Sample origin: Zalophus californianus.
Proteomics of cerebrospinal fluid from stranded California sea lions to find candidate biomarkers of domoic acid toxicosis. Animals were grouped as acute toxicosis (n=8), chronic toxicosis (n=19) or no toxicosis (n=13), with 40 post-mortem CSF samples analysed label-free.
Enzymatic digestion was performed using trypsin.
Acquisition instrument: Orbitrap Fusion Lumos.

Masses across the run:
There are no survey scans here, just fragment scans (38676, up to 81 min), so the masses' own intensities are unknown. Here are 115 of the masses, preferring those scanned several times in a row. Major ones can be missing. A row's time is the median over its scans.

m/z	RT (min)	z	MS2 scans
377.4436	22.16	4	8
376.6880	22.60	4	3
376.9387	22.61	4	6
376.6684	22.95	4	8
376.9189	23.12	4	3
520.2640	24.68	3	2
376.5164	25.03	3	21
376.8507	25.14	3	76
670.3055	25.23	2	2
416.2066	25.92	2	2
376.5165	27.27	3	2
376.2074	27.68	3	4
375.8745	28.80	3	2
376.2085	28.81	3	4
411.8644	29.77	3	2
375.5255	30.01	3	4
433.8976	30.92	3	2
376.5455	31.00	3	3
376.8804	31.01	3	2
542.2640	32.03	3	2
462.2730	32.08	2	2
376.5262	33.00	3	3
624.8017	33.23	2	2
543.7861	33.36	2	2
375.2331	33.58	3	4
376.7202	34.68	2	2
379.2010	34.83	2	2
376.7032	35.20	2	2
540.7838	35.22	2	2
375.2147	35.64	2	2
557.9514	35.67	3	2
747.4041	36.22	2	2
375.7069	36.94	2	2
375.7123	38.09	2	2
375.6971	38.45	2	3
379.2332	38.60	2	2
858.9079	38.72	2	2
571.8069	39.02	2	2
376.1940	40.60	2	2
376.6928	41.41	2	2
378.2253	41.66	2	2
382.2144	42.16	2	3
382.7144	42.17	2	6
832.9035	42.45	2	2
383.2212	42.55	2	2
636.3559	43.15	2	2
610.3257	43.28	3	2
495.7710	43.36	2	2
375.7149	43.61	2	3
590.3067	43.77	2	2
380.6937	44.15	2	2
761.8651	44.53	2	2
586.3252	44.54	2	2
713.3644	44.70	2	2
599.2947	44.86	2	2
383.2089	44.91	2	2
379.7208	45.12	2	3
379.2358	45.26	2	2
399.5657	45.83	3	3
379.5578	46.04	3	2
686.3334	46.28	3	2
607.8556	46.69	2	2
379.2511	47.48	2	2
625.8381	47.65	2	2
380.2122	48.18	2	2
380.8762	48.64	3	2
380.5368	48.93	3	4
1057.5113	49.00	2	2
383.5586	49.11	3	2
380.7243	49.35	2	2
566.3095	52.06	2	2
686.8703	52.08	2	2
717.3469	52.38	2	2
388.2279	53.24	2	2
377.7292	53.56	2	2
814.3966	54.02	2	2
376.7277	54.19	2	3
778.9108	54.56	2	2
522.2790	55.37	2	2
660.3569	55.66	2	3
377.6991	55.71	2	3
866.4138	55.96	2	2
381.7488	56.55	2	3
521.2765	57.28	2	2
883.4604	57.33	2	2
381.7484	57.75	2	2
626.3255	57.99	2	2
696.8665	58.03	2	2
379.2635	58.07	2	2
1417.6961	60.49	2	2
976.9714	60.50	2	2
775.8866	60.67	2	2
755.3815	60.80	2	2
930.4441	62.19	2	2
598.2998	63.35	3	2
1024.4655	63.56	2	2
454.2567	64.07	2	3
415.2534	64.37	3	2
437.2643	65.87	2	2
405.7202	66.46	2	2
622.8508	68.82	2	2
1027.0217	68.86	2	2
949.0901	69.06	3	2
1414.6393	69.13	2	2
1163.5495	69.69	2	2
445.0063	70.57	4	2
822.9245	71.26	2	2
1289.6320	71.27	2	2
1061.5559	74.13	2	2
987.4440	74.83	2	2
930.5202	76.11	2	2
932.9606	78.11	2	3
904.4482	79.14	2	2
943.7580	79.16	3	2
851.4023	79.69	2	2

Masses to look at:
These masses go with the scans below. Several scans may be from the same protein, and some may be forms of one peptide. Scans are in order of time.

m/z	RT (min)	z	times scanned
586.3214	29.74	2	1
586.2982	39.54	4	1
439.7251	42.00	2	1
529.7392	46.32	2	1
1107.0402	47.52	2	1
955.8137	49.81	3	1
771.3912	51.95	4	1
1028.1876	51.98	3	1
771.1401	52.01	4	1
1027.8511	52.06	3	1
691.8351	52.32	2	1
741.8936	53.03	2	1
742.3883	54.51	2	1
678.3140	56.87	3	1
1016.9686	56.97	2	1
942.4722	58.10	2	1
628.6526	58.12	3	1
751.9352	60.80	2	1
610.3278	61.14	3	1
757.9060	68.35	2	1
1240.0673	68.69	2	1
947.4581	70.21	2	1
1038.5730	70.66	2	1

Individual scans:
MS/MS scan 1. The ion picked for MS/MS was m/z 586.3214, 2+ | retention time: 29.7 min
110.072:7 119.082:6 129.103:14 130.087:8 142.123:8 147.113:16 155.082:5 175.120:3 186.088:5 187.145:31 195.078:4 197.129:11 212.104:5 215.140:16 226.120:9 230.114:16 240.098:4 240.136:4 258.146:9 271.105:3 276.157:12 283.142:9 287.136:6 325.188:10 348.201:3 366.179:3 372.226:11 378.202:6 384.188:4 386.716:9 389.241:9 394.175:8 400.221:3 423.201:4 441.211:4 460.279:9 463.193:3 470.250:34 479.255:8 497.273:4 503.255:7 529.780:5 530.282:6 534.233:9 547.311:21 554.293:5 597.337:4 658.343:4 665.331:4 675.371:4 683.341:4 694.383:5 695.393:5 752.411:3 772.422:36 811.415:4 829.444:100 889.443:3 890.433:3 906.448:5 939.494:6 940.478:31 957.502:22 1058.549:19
First choice: ITQGPQSAIEK (prob. 99%)
Source protein: Neural cell adhesion molecule L1 (L1CAM, A0A6J2EEB5)
Marked peaks: y1-H2O 129.103, y1-NH3 130.087, y1 147.113, GP internal 155.082, QG internal 186.088, a2 187.145, b2-H2O 197.129, TQ-H2O internal 212.104, b2 215.140, PQ internal 226.120, TQ internal 230.114, y2-H2O 258.146, y2 276.157, QGP internal 283.142, TQG internal 287.136, b3-H2O 325.188, a4 372.226, y7-NH3++ 378.202, TQGP internal 384.188, y7++ 386.716, y3 389.241, b4 400.221, y4 460.279, y9-H2O++ 470.250, y9++ 479.255, b5 497.273, y10++ 529.780, y5-NH3 530.282, y5 547.311, y6-NH3 658.343, y6 675.371, y7 772.422, y8 829.444, y9-H2O 939.494, y9-NH3 940.478, y9 957.502, y10 1058.549

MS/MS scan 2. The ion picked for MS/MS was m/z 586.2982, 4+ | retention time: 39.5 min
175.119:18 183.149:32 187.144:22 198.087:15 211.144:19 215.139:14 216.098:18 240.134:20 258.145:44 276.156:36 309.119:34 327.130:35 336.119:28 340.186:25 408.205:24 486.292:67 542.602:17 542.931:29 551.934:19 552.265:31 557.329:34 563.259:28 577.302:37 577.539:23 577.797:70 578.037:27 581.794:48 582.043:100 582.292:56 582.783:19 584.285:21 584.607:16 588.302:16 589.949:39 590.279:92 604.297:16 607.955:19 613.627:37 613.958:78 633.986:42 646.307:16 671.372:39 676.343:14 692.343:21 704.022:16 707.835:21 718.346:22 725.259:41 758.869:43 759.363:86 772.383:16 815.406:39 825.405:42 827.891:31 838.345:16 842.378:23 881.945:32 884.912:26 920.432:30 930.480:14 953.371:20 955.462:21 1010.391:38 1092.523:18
First choice: QSQVHLSWRPAEDHNAPIEK (prob. 90%)
Source protein: Neural cell adhesion molecule L1 (L1CAM, A0A6J2EEB5)
Marked peaks: PI-CO internal 183.149, b2-H2O 198.087, PI internal 211.144, b2 216.098, y2-H2O 258.145, y2 276.156, b3-NH3 327.130, PIE internal 340.186, y4 486.292, y5 557.329, b5-NH3 563.259, parent-H2O++++ 581.794, parent-NH3++++ 582.043, parent-NH3++++ isotope 582.292, y15+++ 588.302, y16+++ 633.986, y6 671.372, b6-NH3 676.343, b13-H2O++ 758.869, b13-NH3++ 759.363, y14++ 825.405, b14-NH3++ 827.891, y15++ 881.945, b15-NH3++ 884.912, b16-NH3++ 920.432

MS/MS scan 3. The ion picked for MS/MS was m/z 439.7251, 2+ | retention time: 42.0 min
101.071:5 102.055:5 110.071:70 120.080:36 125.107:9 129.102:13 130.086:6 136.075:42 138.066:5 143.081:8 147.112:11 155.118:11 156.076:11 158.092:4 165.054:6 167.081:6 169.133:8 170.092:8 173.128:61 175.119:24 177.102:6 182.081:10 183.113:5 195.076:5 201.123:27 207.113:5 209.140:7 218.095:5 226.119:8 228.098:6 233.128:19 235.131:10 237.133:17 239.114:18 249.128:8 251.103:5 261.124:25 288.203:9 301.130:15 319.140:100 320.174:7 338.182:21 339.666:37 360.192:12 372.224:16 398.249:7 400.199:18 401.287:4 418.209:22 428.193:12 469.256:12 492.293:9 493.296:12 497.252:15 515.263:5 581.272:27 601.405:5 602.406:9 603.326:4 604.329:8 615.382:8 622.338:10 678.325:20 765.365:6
First choice: LSPYVHY (prob. 99%)
Source protein: Neural cell adhesion molecule L1 (L1CAM, A0A6J2EEB5)
Marked peaks: Imm-H 110.071, Imm-Y 136.075, a2 173.128, y1 182.081, b2-H2O 183.113, b2 201.123, VH-CO internal 209.140, PY-CO internal 233.128, VH internal 237.133, PY internal 261.124, y2-H2O 301.130, y2 319.140, y5++ 339.666, PYV internal 360.192, y3-H2O 400.199, y3 418.209, PYVH internal 497.252, y4 581.272, y5 678.325, y6 765.365

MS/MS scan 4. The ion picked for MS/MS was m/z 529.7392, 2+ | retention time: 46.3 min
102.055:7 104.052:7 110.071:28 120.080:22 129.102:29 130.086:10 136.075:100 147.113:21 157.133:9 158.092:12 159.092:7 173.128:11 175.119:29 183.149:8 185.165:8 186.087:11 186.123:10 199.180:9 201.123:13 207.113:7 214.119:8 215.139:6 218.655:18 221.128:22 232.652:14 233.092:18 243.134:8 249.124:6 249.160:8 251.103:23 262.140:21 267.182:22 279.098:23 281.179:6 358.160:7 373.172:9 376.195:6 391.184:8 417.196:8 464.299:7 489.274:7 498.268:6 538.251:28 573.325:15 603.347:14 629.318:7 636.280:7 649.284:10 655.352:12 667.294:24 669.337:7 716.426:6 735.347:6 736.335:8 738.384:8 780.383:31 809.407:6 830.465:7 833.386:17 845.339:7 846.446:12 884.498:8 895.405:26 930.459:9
First choice: YDIEFEDK (prob. 99%)
Source protein: Neural cell adhesion molecule L1 (L1CAM, A0A6J2EEB5)
Marked peaks: Imm-E 102.055, Imm-F 120.080, y1-H2O 129.102, y1-NH3 130.086, Imm-Y 136.075, y1 147.113, a2 251.103, y2 262.140, b2 279.098, DIE internal 358.160, y3-H2O 373.172, y3 391.184, y4 538.251, y5-H2O 649.284, y5 667.294, y6 780.383, y7 895.405
Apparently also in the isolation window: LPRPPPPEMPESLK (3+), giving b4 464.299, y5 573.325, b8 884.498, y8 930.459

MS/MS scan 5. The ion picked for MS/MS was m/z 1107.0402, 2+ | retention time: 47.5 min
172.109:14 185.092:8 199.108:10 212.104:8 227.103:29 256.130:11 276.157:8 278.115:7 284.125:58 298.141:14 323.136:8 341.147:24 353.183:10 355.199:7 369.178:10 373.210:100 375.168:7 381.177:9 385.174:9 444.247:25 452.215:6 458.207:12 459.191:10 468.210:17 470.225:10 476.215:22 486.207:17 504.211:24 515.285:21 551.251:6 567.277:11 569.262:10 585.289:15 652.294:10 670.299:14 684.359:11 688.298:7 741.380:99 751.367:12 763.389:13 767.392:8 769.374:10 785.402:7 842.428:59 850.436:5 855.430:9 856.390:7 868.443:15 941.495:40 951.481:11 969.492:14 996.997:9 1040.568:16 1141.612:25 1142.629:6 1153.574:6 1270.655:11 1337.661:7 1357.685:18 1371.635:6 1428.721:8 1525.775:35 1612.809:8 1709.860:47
First choice: YGPGEPSPASETVVTPEAAPEK (prob. 99%)
Source protein: Neural cell adhesion molecule L1 (L1CAM, A0A6J2EEB5)
Marked peaks: PS internal 185.092, TP internal 199.108, GPG internal 212.104, EP internal 227.103, SPA internal 256.130, y2 276.157, PGE internal 284.125, PEA internal 298.141, GPGE internal 341.147, PSPA internal 353.183, y3-H2O 355.199, PEAA internal 369.178, y3 373.210, b4 375.168, PGEP internal 381.177, PASE internal 385.174, y4 444.247, PGEPS internal 468.210, a5 476.215, b5-H2O 486.207, b5 504.211, y5 515.285, PSPASE internal 569.262, PASETV internal 585.289, b7 688.298, y7 741.380, y15++ 763.389, y8 842.428, y17++ 855.430, b9 856.390, y9 941.495, y20++ 996.997, y10 1040.568, y11 1141.612, y12 1270.655, y13 1357.685, b14 1371.635, y14 1428.721, y15 1525.775, y16 1612.809, y17 1709.860

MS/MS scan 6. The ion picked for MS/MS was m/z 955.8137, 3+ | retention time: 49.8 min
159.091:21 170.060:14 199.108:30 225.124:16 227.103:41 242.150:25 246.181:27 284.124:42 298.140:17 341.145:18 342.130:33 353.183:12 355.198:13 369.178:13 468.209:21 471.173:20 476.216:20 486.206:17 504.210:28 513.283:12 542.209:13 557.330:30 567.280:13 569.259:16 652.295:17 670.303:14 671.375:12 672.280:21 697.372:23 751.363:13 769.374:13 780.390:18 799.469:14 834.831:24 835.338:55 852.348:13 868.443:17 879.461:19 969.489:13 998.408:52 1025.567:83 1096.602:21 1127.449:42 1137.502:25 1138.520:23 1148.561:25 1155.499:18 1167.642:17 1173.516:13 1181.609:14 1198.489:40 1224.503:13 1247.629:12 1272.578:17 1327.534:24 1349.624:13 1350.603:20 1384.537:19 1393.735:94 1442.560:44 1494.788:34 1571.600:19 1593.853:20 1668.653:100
Relative to scan 5, this peptide measures about 652.35 Da heavier. Shared peaks include scan 5's b5. Moved by the same mass: scan 5's y3 to 1025.567 (y9 here), y4 to 1096.602 (y10 here), y5 to 1167.642 (y11 here), y7 to 1393.735 (y13 here), y8 to 1494.788 (y14 here).
First choice: YGPGEPSPASETVVTPEAAPEKNPVDVK (prob. 90%)
Source protein: Neural cell adhesion molecule L1 (L1CAM, A0A6J2EEB5)
Marked peaks: y2 246.181, PGE internal 284.124, PEA internal 298.140, GPGE internal 341.145, PSPA internal 353.183, PEK internal 355.198, PEAA internal 369.178, PGEPS internal 468.209, a5 476.216, b5 504.210, y9++ 513.283, y5 557.330, PSPASE internal 569.259, y6 671.375, y13++ 697.372, y7 799.469, y9 1025.567, y10 1096.602, b12-H2O 1155.499, y11 1167.642, b12 1173.516, y23++ 1181.609, b13 1272.578, y13 1393.735, y14 1494.788, y15 1593.853

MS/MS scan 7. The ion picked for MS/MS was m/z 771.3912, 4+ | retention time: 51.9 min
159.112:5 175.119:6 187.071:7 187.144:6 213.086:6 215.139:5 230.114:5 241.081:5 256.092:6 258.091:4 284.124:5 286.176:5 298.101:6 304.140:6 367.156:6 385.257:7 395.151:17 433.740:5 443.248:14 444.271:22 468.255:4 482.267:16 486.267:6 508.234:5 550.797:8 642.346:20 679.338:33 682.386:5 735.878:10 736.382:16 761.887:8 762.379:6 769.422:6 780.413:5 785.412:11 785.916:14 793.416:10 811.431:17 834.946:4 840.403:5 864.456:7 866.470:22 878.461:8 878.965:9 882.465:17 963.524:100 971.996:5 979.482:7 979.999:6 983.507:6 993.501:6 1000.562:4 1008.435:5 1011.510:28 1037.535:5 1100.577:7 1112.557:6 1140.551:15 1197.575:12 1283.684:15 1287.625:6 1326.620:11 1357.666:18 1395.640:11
First choice: ETVRPVEAEEGESVVLPC(+57.02)HPPPSAEPLR as its M+1 isotope (prob. 99%)
Source protein: Neural cell adhesion molecule L1 (L1CAM, A0A6J2EEB5)
Marked peaks: y1 175.119, EG internal 187.071, b2-H2O 213.086, PC(+57.02) internal 258.091, SVV internal 286.176, y3 385.257, PC(+57.02)H internal 395.151, y8++ 433.740, b4-H2O 468.255, y9++ 482.267, b4 486.267, LPC(+57.02)H internal 508.234, y10++ 550.797, y12++ 679.338, b6 682.386, y13++ 735.878, y13++ isotope 736.382, y7 769.422, y14++ 785.412, y14++ isotope 785.916, b7-H2O 793.416, b7 811.431, y15++ 834.946, b8-H2O 864.456, y8 866.470, y16++ 878.461, y16++ isotope 878.965, b8 882.465, y9 963.524, b9-H2O 993.501, b9 1011.510, y10 1100.577, a10 1112.557, b10 1140.551, b11 1197.575, b12 1326.620, y12 1357.666, b13-H2O 1395.640

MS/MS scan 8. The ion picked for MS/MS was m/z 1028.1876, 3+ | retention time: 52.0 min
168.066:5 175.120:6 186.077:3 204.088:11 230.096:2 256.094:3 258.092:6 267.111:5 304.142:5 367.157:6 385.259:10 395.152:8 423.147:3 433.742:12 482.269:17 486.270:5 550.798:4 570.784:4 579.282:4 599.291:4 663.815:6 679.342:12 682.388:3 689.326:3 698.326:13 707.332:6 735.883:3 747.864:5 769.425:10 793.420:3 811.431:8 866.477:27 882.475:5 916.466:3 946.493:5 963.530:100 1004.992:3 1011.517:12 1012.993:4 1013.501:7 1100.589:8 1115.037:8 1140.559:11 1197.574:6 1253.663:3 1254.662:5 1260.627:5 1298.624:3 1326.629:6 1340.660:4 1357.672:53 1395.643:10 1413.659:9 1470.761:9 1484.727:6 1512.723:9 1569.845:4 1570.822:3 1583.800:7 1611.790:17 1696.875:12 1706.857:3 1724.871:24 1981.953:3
First choice: ETVRPVEAEEGESVVLPC(+57.02)HPPPSAEPLR as its M+1 isotope (prob. 99%)
Source protein: Neural cell adhesion molecule L1 (L1CAM, A0A6J2EEB5)
Marked peaks: y1 175.120, PC(+57.02)-CO internal 230.096, PC(+57.02) internal 258.092, y3 385.259, PC(+57.02)H internal 395.152, y8++ 433.742, y9++ 482.269, b4 486.270, y10++ 550.798, b10++ 570.784, PPPSAE internal 579.282, b11++ 599.291, b12++ 663.815, y12++ 679.342, b6 682.388, b13-H2O++ 698.326, b13++ 707.332, y13++ 735.883, b14-H2O++ 747.864, y7 769.425, b7-H2O 793.420, b7 811.431, y8 866.477, b8 882.475, y9-NH3 946.493, y9 963.530, b9 1011.517, y10 1100.589, b10 1140.559, b11 1197.574, y11 1260.627, a12 1298.624, b12 1326.629, y12-NH3 1340.660, y12 1357.672, b13-H2O 1395.643, b13 1413.659, y13 1470.761, a14 1484.727, b14 1512.723, y14 1569.845, a15 1583.800, b15 1611.790, a16 1696.875, b16-H2O 1706.857, b16 1724.871, b18 1981.953

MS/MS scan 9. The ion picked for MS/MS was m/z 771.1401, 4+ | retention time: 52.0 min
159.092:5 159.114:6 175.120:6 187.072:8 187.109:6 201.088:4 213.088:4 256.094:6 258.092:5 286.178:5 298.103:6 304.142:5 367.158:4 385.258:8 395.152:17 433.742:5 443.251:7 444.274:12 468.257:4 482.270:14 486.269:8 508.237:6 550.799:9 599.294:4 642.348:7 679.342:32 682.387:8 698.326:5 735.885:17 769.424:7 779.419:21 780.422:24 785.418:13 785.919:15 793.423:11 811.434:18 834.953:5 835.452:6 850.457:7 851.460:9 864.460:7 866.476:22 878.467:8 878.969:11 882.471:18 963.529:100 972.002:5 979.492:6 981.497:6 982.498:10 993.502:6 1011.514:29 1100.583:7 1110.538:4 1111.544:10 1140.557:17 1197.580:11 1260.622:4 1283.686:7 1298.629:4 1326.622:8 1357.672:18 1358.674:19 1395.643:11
First choice: ETVRPVEAEEGESVVLPC(+57.02)HPPPSAEPLR (prob. 99%)
Source protein: Neural cell adhesion molecule L1 (L1CAM, A0A6J2EEB5)
Marked peaks: SV-CO internal 159.114, y1 175.120, EG internal 187.072, SV internal 187.109, EA internal 201.088, b2-H2O 213.088, PC(+57.02) internal 258.092, SVV internal 286.178, y3 385.258, PC(+57.02)H internal 395.152, y8++ 433.742, b4-H2O 468.257, y9++ 482.270, b4 486.269, LPC(+57.02)H internal 508.237, y10++ 550.799, b11++ 599.294, y12++ 679.342, b6 682.387, b13-H2O++ 698.326, y13++ 735.885, y7 769.424, y14++ 785.418, y14++ isotope 785.919, b7-H2O 793.423, b7 811.434, y15++ 834.953, y15++ isotope 835.452, b8-H2O 864.460, y8 866.476, y16++ 878.467, y16++ isotope 878.969, b8 882.471, y9 963.529, b9-H2O 993.502, b9 1011.514, y10 1100.583, b10 1140.557, b11 1197.580, y11 1260.622, a12 1298.629, b12 1326.622, y12 1357.672, y12 isotope 1358.674, b13-H2O 1395.643

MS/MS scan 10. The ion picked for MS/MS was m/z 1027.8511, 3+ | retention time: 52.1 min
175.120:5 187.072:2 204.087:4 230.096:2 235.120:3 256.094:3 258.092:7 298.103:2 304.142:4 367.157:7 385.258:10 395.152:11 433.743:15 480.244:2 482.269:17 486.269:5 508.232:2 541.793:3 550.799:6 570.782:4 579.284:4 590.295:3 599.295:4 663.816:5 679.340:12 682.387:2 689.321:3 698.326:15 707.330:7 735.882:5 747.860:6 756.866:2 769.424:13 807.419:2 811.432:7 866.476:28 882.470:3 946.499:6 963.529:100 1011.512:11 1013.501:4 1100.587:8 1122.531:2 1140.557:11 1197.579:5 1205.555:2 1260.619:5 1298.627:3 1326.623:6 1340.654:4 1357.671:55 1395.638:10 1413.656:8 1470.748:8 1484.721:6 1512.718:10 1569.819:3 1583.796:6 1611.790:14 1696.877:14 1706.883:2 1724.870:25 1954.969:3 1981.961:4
Same neutral mass as scan 9, in a different charge state and at about the same time. Shared peaks include scan 9's y9, y9++, y10, y10++, y11, y12, y12++ and y13++.
First choice: ETVRPVEAEEGESVVLPC(+57.02)HPPPSAEPLR (prob. 99%)
Source protein: Neural cell adhesion molecule L1 (L1CAM, A0A6J2EEB5)
Marked peaks: y1 175.120, EG internal 187.072, PC(+57.02)-CO internal 230.096, HP internal 235.120, PC(+57.02) internal 258.092, y3 385.258, PC(+57.02)H internal 395.152, y8++ 433.743, y9++ 482.269, b4 486.269, LPC(+57.02)H internal 508.232, y10-H2O++ 541.793, y10++ 550.799, b10++ 570.782, b11++ 599.295, b12++ 663.816, y12++ 679.340, b6 682.387, b13-H2O++ 698.326, b13++ 707.330, y13++ 735.882, b14-H2O++ 747.860, b14++ 756.866, y7 769.424, b7 811.432, y8 866.476, b8 882.470, y9-NH3 946.499, y9 963.529, b9 1011.512, y10 1100.587, b10 1140.557, b11 1197.579, y11 1260.619, a12 1298.627, b12 1326.623, y12-NH3 1340.654, y12 1357.671, b13-H2O 1395.638, b13 1413.656, y13 1470.748, a14 1484.721, b14 1512.718, y14 1569.819, a15 1583.796, b15 1611.790, a16 1696.877, b16 1724.870, b18 1981.961

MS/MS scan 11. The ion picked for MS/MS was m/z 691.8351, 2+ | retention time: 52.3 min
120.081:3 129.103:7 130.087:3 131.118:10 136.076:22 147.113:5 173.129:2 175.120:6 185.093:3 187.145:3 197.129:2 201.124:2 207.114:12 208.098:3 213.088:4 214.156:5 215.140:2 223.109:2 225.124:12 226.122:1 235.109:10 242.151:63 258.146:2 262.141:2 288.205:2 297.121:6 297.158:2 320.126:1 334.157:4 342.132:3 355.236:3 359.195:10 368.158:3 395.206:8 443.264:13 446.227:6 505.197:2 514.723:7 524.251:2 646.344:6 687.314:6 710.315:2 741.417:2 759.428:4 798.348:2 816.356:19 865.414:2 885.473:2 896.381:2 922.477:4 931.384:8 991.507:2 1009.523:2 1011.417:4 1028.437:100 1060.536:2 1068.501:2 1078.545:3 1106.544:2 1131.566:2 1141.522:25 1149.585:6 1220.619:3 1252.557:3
First choice: IQIPDEYEGYR (prob. 99%)
Source protein: Neural cell adhesion molecule L1 (L1CAM, A0A6J2EEB5)
Marked peaks: Imm-Y 136.076, y1 175.120, PD-CO internal 185.093, PD internal 213.088, a2 214.156, b2-NH3 225.124, b2 242.151, PDE internal 342.132, b3 355.236, y3 395.206, PDEY internal 505.197, y8++ 514.723, y4 524.251, y5 687.314, y6-H2O 798.348, y6 816.356, y7 931.384, y8-NH3 1011.417, y8 1028.437, y9 1141.522, y10-NH3 1252.557

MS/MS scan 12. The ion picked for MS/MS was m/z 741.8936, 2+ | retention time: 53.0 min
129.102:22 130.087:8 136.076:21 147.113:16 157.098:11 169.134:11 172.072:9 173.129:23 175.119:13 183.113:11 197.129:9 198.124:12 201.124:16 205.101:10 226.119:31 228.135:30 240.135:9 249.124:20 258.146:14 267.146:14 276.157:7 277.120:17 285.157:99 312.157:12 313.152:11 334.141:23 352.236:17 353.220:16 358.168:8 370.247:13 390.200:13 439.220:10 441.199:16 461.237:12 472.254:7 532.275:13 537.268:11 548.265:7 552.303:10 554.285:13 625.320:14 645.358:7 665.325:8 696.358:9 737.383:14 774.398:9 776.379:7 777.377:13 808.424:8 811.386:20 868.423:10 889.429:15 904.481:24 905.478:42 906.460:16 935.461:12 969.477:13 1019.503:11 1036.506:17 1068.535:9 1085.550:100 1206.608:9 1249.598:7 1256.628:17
First choice: INGIPVDELAADQK (prob. 99%)
Source protein: Neural cell adhesion molecule L1 (L1CAM, A0A6J2EEB5)
Marked peaks: y1-H2O 129.102, y1-NH3 130.087, y1 147.113, b2 228.135, y2-NH3 258.146, b3-H2O 267.146, b3 285.157, PVD internal 312.157, y3 390.200, PVDE internal 441.199, y4 461.237, y5 532.275, PVDEL internal 554.285, PVDELA internal 625.320, y6 645.358, y7 774.398, y8 889.429, y10 1085.550

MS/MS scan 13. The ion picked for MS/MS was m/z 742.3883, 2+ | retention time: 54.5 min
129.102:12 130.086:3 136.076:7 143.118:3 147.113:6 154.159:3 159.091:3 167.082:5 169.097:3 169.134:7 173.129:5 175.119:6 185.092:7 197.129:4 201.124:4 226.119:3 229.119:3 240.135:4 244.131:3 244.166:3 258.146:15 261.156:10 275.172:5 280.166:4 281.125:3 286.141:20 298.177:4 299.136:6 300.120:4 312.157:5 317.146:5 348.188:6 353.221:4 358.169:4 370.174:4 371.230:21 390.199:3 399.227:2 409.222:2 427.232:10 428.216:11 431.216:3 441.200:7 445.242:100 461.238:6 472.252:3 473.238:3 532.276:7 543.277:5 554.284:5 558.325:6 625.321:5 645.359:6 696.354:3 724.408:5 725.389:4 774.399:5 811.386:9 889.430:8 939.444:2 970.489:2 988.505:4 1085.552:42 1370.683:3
Compared with scan 12, this peptide measures about 0.99 Da heavier. Recurring here: scan 12's y1, y3, y4, y5, y6, y7, y8 and y10. Moved by the same mass: that scan's b2 to 229.119, b3 to 286.141.
First choice: IN(+0.98)GIPVDELAADQK (prob. 99%)
Source protein: Neural cell adhesion molecule L1 (L1CAM, A0A6J2EEB5)
Marked peaks: y1-H2O 129.102, y1-NH3 130.086, y1 147.113, a2 201.124, b2 229.119, a3 258.146, y2 275.172, b3 286.141, PVD internal 312.157, a4 371.230, y3 390.199, b4 399.227, PVDE internal 441.200, y4 461.238, y5 532.276, y10++ 543.277, PVDEL internal 554.284, PVDELA internal 625.321, y6 645.359, y7 774.399, y8 889.430, y9-H2O 970.489, y9 988.505, y10 1085.552, y13 1370.683

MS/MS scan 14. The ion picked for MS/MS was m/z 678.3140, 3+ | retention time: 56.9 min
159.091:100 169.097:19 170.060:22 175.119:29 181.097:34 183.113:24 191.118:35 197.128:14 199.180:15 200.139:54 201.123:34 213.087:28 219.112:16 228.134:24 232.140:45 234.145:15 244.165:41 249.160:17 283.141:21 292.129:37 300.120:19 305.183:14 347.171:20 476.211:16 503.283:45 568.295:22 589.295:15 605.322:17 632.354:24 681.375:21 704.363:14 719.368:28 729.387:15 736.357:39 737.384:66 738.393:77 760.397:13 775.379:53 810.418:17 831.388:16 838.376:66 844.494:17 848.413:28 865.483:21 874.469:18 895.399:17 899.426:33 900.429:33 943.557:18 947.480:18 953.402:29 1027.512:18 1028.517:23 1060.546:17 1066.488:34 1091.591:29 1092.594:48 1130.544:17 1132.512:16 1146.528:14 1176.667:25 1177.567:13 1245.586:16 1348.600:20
First choice: NLQEFGDSDKYFIEDGR (prob. 99%)
Source protein: Neural cell adhesion molecule L1 (L1CAM, A0A6J2EEB5)
Marked peaks: y1 175.119, a2 200.139, b2 228.134, y2 232.140, y3 347.171, y4 476.211, y5 589.295, y6 736.357, y7 899.426, y7 isotope 900.429, y8 1027.512, y8 isotope 1028.517
Apparently also in the isolation window: KISSVQSIVPALEIANAHR (3+), giving y5 568.295, y6 681.375, y7 810.418, y10 1091.591

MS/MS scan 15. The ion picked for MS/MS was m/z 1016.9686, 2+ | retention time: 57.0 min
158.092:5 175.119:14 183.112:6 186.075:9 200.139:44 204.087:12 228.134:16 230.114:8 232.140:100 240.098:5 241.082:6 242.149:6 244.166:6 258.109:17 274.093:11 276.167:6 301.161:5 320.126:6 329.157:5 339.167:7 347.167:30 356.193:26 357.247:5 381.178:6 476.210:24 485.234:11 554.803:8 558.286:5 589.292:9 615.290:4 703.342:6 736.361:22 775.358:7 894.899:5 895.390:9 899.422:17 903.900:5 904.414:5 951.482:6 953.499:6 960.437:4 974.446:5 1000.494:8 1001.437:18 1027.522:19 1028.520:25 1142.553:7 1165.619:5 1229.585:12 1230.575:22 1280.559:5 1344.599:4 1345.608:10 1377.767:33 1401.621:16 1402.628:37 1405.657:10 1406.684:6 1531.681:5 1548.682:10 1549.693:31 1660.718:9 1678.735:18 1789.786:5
Same neutral mass as scan 14, at another charge and at about the same time. The peaks in common include scan 14's y1, y2, y3, y4, y5, y6, y7 and y8.
First choice: NLQEFGDSDKYFIEDGR (prob. 99%)
Source protein: Neural cell adhesion molecule L1 (L1CAM, A0A6J2EEB5)
Marked peaks: y1-NH3 158.092, y1 175.119, a2 200.139, b2 228.134, QE-CO internal 230.114, y2 232.140, QE-H2O internal 240.098, LQ internal 242.149, QE internal 258.109, FGD internal 320.126, y3-H2O 329.157, b3-NH3 339.167, y3 347.167, b3 356.193, y4 476.210, b4 485.234, y5 589.292, y10++ 615.290, y6 736.361, y15-NH3++ 894.899, y7 899.422, y8 1027.522, y9 1142.553, y10 1229.585, b11-NH3 1280.559, y11 1344.599, y12 1401.621, y13-NH3 1531.681, y13 1548.682, y14-NH3 1660.718

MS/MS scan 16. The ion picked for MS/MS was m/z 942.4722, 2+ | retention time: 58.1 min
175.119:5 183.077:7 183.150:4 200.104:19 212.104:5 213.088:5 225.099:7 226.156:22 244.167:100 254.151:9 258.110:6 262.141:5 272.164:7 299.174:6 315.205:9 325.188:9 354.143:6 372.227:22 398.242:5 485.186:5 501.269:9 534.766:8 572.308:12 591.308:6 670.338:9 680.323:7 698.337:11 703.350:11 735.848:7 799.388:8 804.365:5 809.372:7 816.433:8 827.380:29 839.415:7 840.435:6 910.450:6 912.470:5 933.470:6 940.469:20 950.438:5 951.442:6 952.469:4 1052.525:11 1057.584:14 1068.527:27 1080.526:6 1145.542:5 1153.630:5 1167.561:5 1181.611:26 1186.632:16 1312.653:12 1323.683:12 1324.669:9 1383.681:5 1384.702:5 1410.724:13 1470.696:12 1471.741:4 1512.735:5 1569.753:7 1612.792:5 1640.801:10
First choice: LGTAMSHEIQLMAEGAPK (prob. 99%)
Source protein: Neural cell adhesion molecule L1 (L1CAM, A0A6J2EEB5)
Marked peaks: SH internal 225.099, y2-H2O 226.156, y2 244.167, b3-H2O 254.151, AEG internal 258.110, b3 272.164, y3 315.205, b4-H2O 325.188, SHE internal 354.143, y4 372.227, MSHE internal 485.186, y5 501.269, b10++ 534.766, y6 572.308, b11++ 591.308, a7 670.338, b7-H2O 680.323, b7 698.337, y7 703.350, a8 799.388, b8-H2O 809.372, y8 816.433, b8 827.380, a9 912.470, parent-H2O++ 933.470, b9 940.469, y10 1057.584, b10 1068.527, b11 1181.611, y11 1186.632, b12 1312.653, y12 1323.683, b13 1383.681, y13 1410.724, b14 1512.735, b15 1569.753, y15 1612.792, b16 1640.801

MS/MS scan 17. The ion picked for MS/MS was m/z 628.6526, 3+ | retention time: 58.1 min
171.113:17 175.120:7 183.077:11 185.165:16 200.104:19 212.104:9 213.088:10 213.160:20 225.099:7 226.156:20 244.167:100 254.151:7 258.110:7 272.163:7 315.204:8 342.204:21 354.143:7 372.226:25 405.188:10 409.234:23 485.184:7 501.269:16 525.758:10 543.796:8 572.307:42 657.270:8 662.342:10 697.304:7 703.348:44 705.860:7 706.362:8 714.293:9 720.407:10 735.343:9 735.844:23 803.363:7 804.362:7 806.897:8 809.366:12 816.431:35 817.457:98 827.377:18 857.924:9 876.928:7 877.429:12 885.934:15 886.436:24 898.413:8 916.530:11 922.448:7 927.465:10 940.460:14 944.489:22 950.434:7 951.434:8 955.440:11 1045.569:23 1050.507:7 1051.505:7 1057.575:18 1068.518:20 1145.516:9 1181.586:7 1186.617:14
Same neutral mass as scan 16, at another charge and at about the same time. Shared peaks include that scan's y3, y4, y5, y6, y7, y8, y10 and y11.
First choice: LGTAMSHEIQLMAEGAPK (prob. 99%)
Source protein: Neural cell adhesion molecule L1 (L1CAM, A0A6J2EEB5)
Marked peaks: b2 171.113, SH internal 225.099, y2-H2O 226.156, y2 244.167, b3-H2O 254.151, AEG internal 258.110, b3 272.163, y3 315.204, SHE internal 354.143, y4 372.226, b8-H2O++ 405.188, MSHE internal 485.184, y5 501.269, b10-H2O++ 525.758, y6 572.307, y12++ 662.342, y7 703.348, y13++ 705.860, y13++ isotope 706.362, y15++ 806.897, b8-H2O 809.366, y8 816.431, b8 827.377, y17-H2O++ 876.928, y17-H2O++ isotope 877.429, y17++ 885.934, y17++ isotope 886.436, b9-H2O 922.448, y9-NH3 927.465, b9 940.460, y9 944.489, b10-H2O 1050.507, b10-H2O isotope 1051.505, y10 1057.575, b10 1068.518, y11 1186.617
Apparently also in the isolation window: VLEVPPVVYSR (2+), giving y1 175.120, b2 213.160, b3 342.204, y6 720.407, y7 817.457, y8 916.530, y9 1045.569

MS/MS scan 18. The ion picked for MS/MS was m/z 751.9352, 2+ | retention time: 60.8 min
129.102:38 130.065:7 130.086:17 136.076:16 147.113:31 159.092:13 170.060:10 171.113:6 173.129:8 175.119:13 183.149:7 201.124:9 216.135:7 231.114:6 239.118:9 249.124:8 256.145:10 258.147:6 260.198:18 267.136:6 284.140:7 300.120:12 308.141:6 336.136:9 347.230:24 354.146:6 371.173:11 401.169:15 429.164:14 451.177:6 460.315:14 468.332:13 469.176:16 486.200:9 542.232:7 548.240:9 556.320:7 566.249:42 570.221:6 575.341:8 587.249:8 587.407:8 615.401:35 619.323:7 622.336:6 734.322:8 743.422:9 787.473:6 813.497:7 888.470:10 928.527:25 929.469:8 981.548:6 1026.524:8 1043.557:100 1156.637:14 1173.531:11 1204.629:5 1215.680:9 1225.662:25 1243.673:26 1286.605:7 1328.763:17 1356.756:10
First choice: RLVVFPTDDISLK (prob. 99%)
Source protein: Neural cell adhesion molecule L1 (L1CAM, A0A6J2EEB5)
Marked peaks: y1-H2O 129.102, y1-NH3 130.086, y1 147.113, IS-CO internal 173.129, IS internal 201.124, y2 260.198, y3 347.230, PTDD internal 429.164, y4 460.315, b4 468.332, y5 575.341, a5 587.407, b5 615.401, b11++ 622.336, parent-NH3++ 743.422, b7 813.497, y8 888.470, b8 928.527, b9-NH3 1026.524, b9 1043.557, b10 1156.637, a11 1215.680, b11-H2O 1225.662, b11 1243.673, a12 1328.763, b12 1356.756

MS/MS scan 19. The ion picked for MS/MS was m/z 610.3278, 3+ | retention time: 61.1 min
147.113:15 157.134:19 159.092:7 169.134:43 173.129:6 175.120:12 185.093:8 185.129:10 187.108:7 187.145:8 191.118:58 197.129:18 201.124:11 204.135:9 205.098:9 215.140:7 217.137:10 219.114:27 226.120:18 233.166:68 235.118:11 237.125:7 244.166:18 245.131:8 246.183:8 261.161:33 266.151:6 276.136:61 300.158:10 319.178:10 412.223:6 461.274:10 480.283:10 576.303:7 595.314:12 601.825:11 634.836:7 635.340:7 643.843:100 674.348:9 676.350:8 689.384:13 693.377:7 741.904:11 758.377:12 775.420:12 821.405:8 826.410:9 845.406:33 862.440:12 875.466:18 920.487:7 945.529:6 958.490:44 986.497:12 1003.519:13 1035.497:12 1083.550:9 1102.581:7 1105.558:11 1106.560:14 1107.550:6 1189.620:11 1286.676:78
First choice: AFGAPVPSVQWLDKEGK (prob. 99%)
Source protein: Neural cell adhesion molecule L1 (L1CAM, A0A6J2EEB5)
Marked peaks: y1 147.113, Imm-W 159.092, PV-CO internal 169.134, PS internal 185.093, y2-NH3 187.108, a2 191.118, PV internal 197.129, y2 204.135, FG internal 205.098, b2 219.114, GAP internal 226.120, b3 276.136, PSVQ internal 412.223, y4 461.274, PVPSV internal 480.283, y5 576.303, y10++ 595.314, y11-H2O++ 634.836, y11-H2O++ isotope 635.340, y11++ 643.843, y6 689.384, y12++ 693.377, y13++ 741.904, y7 875.466, y8-NH3 986.497, y8 1003.519, y9 1102.581, y10 1189.620, y11 1286.676

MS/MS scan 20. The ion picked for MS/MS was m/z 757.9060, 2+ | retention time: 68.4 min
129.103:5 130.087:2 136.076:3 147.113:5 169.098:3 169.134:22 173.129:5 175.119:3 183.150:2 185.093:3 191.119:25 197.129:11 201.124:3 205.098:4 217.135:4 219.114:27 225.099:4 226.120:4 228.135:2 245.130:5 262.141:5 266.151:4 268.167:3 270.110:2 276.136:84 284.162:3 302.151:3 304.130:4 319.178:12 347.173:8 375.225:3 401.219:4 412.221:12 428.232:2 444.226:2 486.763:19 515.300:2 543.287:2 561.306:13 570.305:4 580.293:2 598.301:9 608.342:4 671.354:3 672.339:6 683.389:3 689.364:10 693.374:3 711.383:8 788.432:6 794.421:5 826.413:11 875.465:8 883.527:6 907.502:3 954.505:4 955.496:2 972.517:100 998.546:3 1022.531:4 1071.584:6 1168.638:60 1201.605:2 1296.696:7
Relative to scan 19, the neutral mass is about 314.16 Da lighter. Recurring here: scan 19's b2, b3 and y1. Shifted by that mass: that scan's y5 to 262.141 (y2 here), y6 to 375.225 (y3 here), y7 to 561.306 (y4 here), y8 to 689.364 (y5 here), y9 to 788.432 (y6 here).
First choice: AFGAPVPSVQWLDK (prob. 99%)
Source protein: Neural cell adhesion molecule L1 (L1CAM, A0A6J2EEB5)
Marked peaks: y1-H2O 129.103, y1-NH3 130.087, y1 147.113, AP internal 169.098, PV-CO internal 169.134, PS internal 185.093, a2 191.119, PV internal 197.129, FG internal 205.098, b2 219.114, GAP internal 226.120, VQ internal 228.135, y2 262.141, VPS-H2O internal 266.151, APV internal 268.167, b3 276.136, VPS internal 284.162, a4 319.178, b4 347.173, y3 375.225, PSVQ internal 412.221, QWL internal 428.232, b5 444.226, y8++ 486.763, y4 561.306, PSVQW internal 598.301, PVPSVQ internal 608.342, y5-H2O 671.354, y5-NH3 672.339, y5 689.364, PSVQWL internal 711.383, y6 788.432, y7 875.465, b10 954.505, y8-NH3 955.496, y8 972.517, y9 1071.584, y10 1168.638, y12 1296.696

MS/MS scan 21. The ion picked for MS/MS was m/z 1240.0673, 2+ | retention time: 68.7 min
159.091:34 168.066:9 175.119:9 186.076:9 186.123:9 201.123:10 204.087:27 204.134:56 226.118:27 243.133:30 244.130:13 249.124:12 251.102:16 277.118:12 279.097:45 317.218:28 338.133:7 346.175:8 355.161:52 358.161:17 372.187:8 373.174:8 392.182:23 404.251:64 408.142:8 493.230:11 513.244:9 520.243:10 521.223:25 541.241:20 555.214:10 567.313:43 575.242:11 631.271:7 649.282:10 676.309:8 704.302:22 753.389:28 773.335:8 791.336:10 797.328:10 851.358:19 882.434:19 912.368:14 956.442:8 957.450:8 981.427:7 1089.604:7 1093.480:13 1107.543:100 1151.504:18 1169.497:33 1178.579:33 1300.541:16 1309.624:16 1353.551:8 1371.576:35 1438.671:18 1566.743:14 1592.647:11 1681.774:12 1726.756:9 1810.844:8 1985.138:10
First choice: YDIEFEDKEMAPQEWYSLGK as its M+1 isotope (prob. 99%)
Source protein: Neural cell adhesion molecule L1 (L1CAM, A0A6J2EEB5)
Marked peaks: Imm-W 159.091, y2-H2O 186.123, SL internal 201.123, y2 204.134, PQ internal 226.118, IE internal 243.133, DK internal 244.130, EF-CO internal 249.124, a2 251.102, EF internal 277.118, b2 279.097, y3 317.218, PQE internal 355.161, DIE internal 358.161, EDK internal 373.174, b3 392.182, y4 404.251, a4 493.230, FEDK internal 520.243, b4 521.223, PQEW internal 541.241, y5 567.313, PQEWY internal 704.302, y6 753.389, PQEWYS internal 791.336, b6 797.328, y7 882.434, b7 912.368, y9 1107.543, b9 1169.497, y10 1178.579, b10 1300.541, y11 1309.624, b11-H2O 1353.551, b11 1371.576, y12 1438.671, y13 1566.743, y14 1681.774, y15 1810.844

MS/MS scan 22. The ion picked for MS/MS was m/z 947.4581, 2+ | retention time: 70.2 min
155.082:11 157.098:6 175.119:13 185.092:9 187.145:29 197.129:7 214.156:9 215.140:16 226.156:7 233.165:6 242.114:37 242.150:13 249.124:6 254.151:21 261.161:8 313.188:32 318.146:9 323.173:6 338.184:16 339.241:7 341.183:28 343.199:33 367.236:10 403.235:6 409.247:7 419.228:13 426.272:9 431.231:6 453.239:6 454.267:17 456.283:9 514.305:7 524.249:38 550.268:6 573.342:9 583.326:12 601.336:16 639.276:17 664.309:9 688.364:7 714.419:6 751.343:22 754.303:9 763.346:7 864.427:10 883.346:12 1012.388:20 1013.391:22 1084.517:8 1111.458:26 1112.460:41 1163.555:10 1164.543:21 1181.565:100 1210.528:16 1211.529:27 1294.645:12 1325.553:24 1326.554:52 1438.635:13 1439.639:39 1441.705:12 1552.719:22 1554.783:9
First choice: TLQLLDVVEEDDGEYR (prob. 99%)
Source protein: Neural cell adhesion molecule L1 (L1CAM, A0A6J2EEB5)
Marked peaks: y1 175.119, a2 187.145, b2-H2O 197.129, b2 215.140, y2 338.184, b3 343.199, b4 456.283, y4 524.249, y5 639.276, y6 754.303, y7 883.346, y8 1012.388, y8 isotope 1013.391, y9 1111.458, y10 1210.528, y11 1325.553, y12 1438.635
Apparently also in the isolation window: SPGVIFIPGYISNMNGTK (2+), giving b2 185.092, b3 242.114, b4 341.183, y4 419.228, b5 454.267, y5 550.268, b6 601.336, y6 664.309, b7 714.419, y7 751.343, y8 864.427, y10 1084.517, y11 1181.565, y12 1294.645

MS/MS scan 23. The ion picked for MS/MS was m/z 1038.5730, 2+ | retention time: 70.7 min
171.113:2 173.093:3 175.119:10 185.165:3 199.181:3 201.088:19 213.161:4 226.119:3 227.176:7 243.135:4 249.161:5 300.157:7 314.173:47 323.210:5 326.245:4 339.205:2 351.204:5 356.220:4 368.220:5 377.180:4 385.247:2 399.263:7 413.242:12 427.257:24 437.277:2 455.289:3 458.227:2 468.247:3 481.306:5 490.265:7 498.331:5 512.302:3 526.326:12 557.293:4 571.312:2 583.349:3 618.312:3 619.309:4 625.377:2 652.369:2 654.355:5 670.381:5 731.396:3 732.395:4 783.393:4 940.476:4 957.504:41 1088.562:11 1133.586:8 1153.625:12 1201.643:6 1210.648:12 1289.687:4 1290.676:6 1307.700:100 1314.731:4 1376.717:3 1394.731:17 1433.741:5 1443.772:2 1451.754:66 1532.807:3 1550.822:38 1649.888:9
First choice: AELLVVGSPGPVPQLELSDR (prob. 99%)
Source protein: Neural cell adhesion molecule L1 (L1CAM, A0A6J2EEB5)
Marked peaks: a2 173.093, y1 175.119, LV-CO internal 185.165, LL-CO internal 199.181, b2 201.088, LV internal 213.161, PQ internal 226.119, LL internal 227.176, EL internal 243.135, b3 314.173, LLV internal 326.245, PQL internal 339.205, PGPV internal 351.204, ELL internal 356.220, y3 377.180, a4 399.263, b4 427.257, ELLV internal 455.289, PQLE internal 468.247, y4 490.265, a5 498.331, b5 526.326, y5 619.309, y12++ 654.355, y6 732.395, y8-NH3 940.476, y8 957.504, y10 1153.625, y11 1210.648, y12-H2O 1289.687, y12-NH3 1290.676, y12 1307.700, y13-H2O 1376.717, y13 1394.731, y14-H2O 1433.741, y14 1451.754, y15-H2O 1532.807, y15 1550.822, y16 1649.888

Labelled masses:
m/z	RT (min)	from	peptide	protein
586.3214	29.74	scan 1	ITQGPQSAIEK	L1CAM
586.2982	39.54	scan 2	QSQVHLSWRPAEDHNAPIEK	L1CAM
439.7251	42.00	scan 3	LSPYVHY	L1CAM
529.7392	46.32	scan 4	YDIEFEDK	L1CAM
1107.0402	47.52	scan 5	YGPGEPSPASETVVTPEAAPEK	L1CAM
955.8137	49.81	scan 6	YGPGEPSPASETVVTPEAAPEKNPVDVK	L1CAM
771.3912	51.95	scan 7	ETVRPVEAEEGESVVLPC(+57.02)HPPPSAEPLR as its M+1 isotope	L1CAM
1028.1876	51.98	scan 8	ETVRPVEAEEGESVVLPC(+57.02)HPPPSAEPLR as its M+1 isotope	L1CAM
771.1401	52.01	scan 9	ETVRPVEAEEGESVVLPC(+57.02)HPPPSAEPLR	L1CAM
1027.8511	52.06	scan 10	ETVRPVEAEEGESVVLPC(+57.02)HPPPSAEPLR	L1CAM
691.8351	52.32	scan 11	IQIPDEYEGYR	L1CAM
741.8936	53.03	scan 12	INGIPVDELAADQK	L1CAM
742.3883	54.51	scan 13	IN(+0.98)GIPVDELAADQK	L1CAM
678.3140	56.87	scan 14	NLQEFGDSDKYFIEDGR	L1CAM
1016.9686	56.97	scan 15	NLQEFGDSDKYFIEDGR	L1CAM
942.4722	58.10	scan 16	LGTAMSHEIQLMAEGAPK	L1CAM
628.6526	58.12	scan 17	LGTAMSHEIQLMAEGAPK	L1CAM
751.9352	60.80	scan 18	RLVVFPTDDISLK	L1CAM
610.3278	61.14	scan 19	AFGAPVPSVQWLDKEGK	L1CAM
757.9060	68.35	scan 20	AFGAPVPSVQWLDK	L1CAM
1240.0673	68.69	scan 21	YDIEFEDKEMAPQEWYSLGK as its M+1 isotope	L1CAM
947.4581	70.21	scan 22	TLQLLDVVEEDDGEYR	L1CAM
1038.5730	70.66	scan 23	AELLVVGSPGPVPQLELSDR	L1CAM

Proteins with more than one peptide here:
- Scans 1, 2, 3, 4, 5, 6, 7, 8, 9, 10, 11, 12, 13, 14, 15, 16, 17, 18, 19, 20, 21, 22 and 23: 17 peptides of Neural cell adhesion molecule L1 (L1CAM, A0A6J2EEB5). These scans cover residues 20-30, 44-56, 120-137, 141-168, 296-311, 368-381, 450-466, 520-530, 559-575, 604-623, 628-667, 679-685 and 695-722 of its 1256 residues.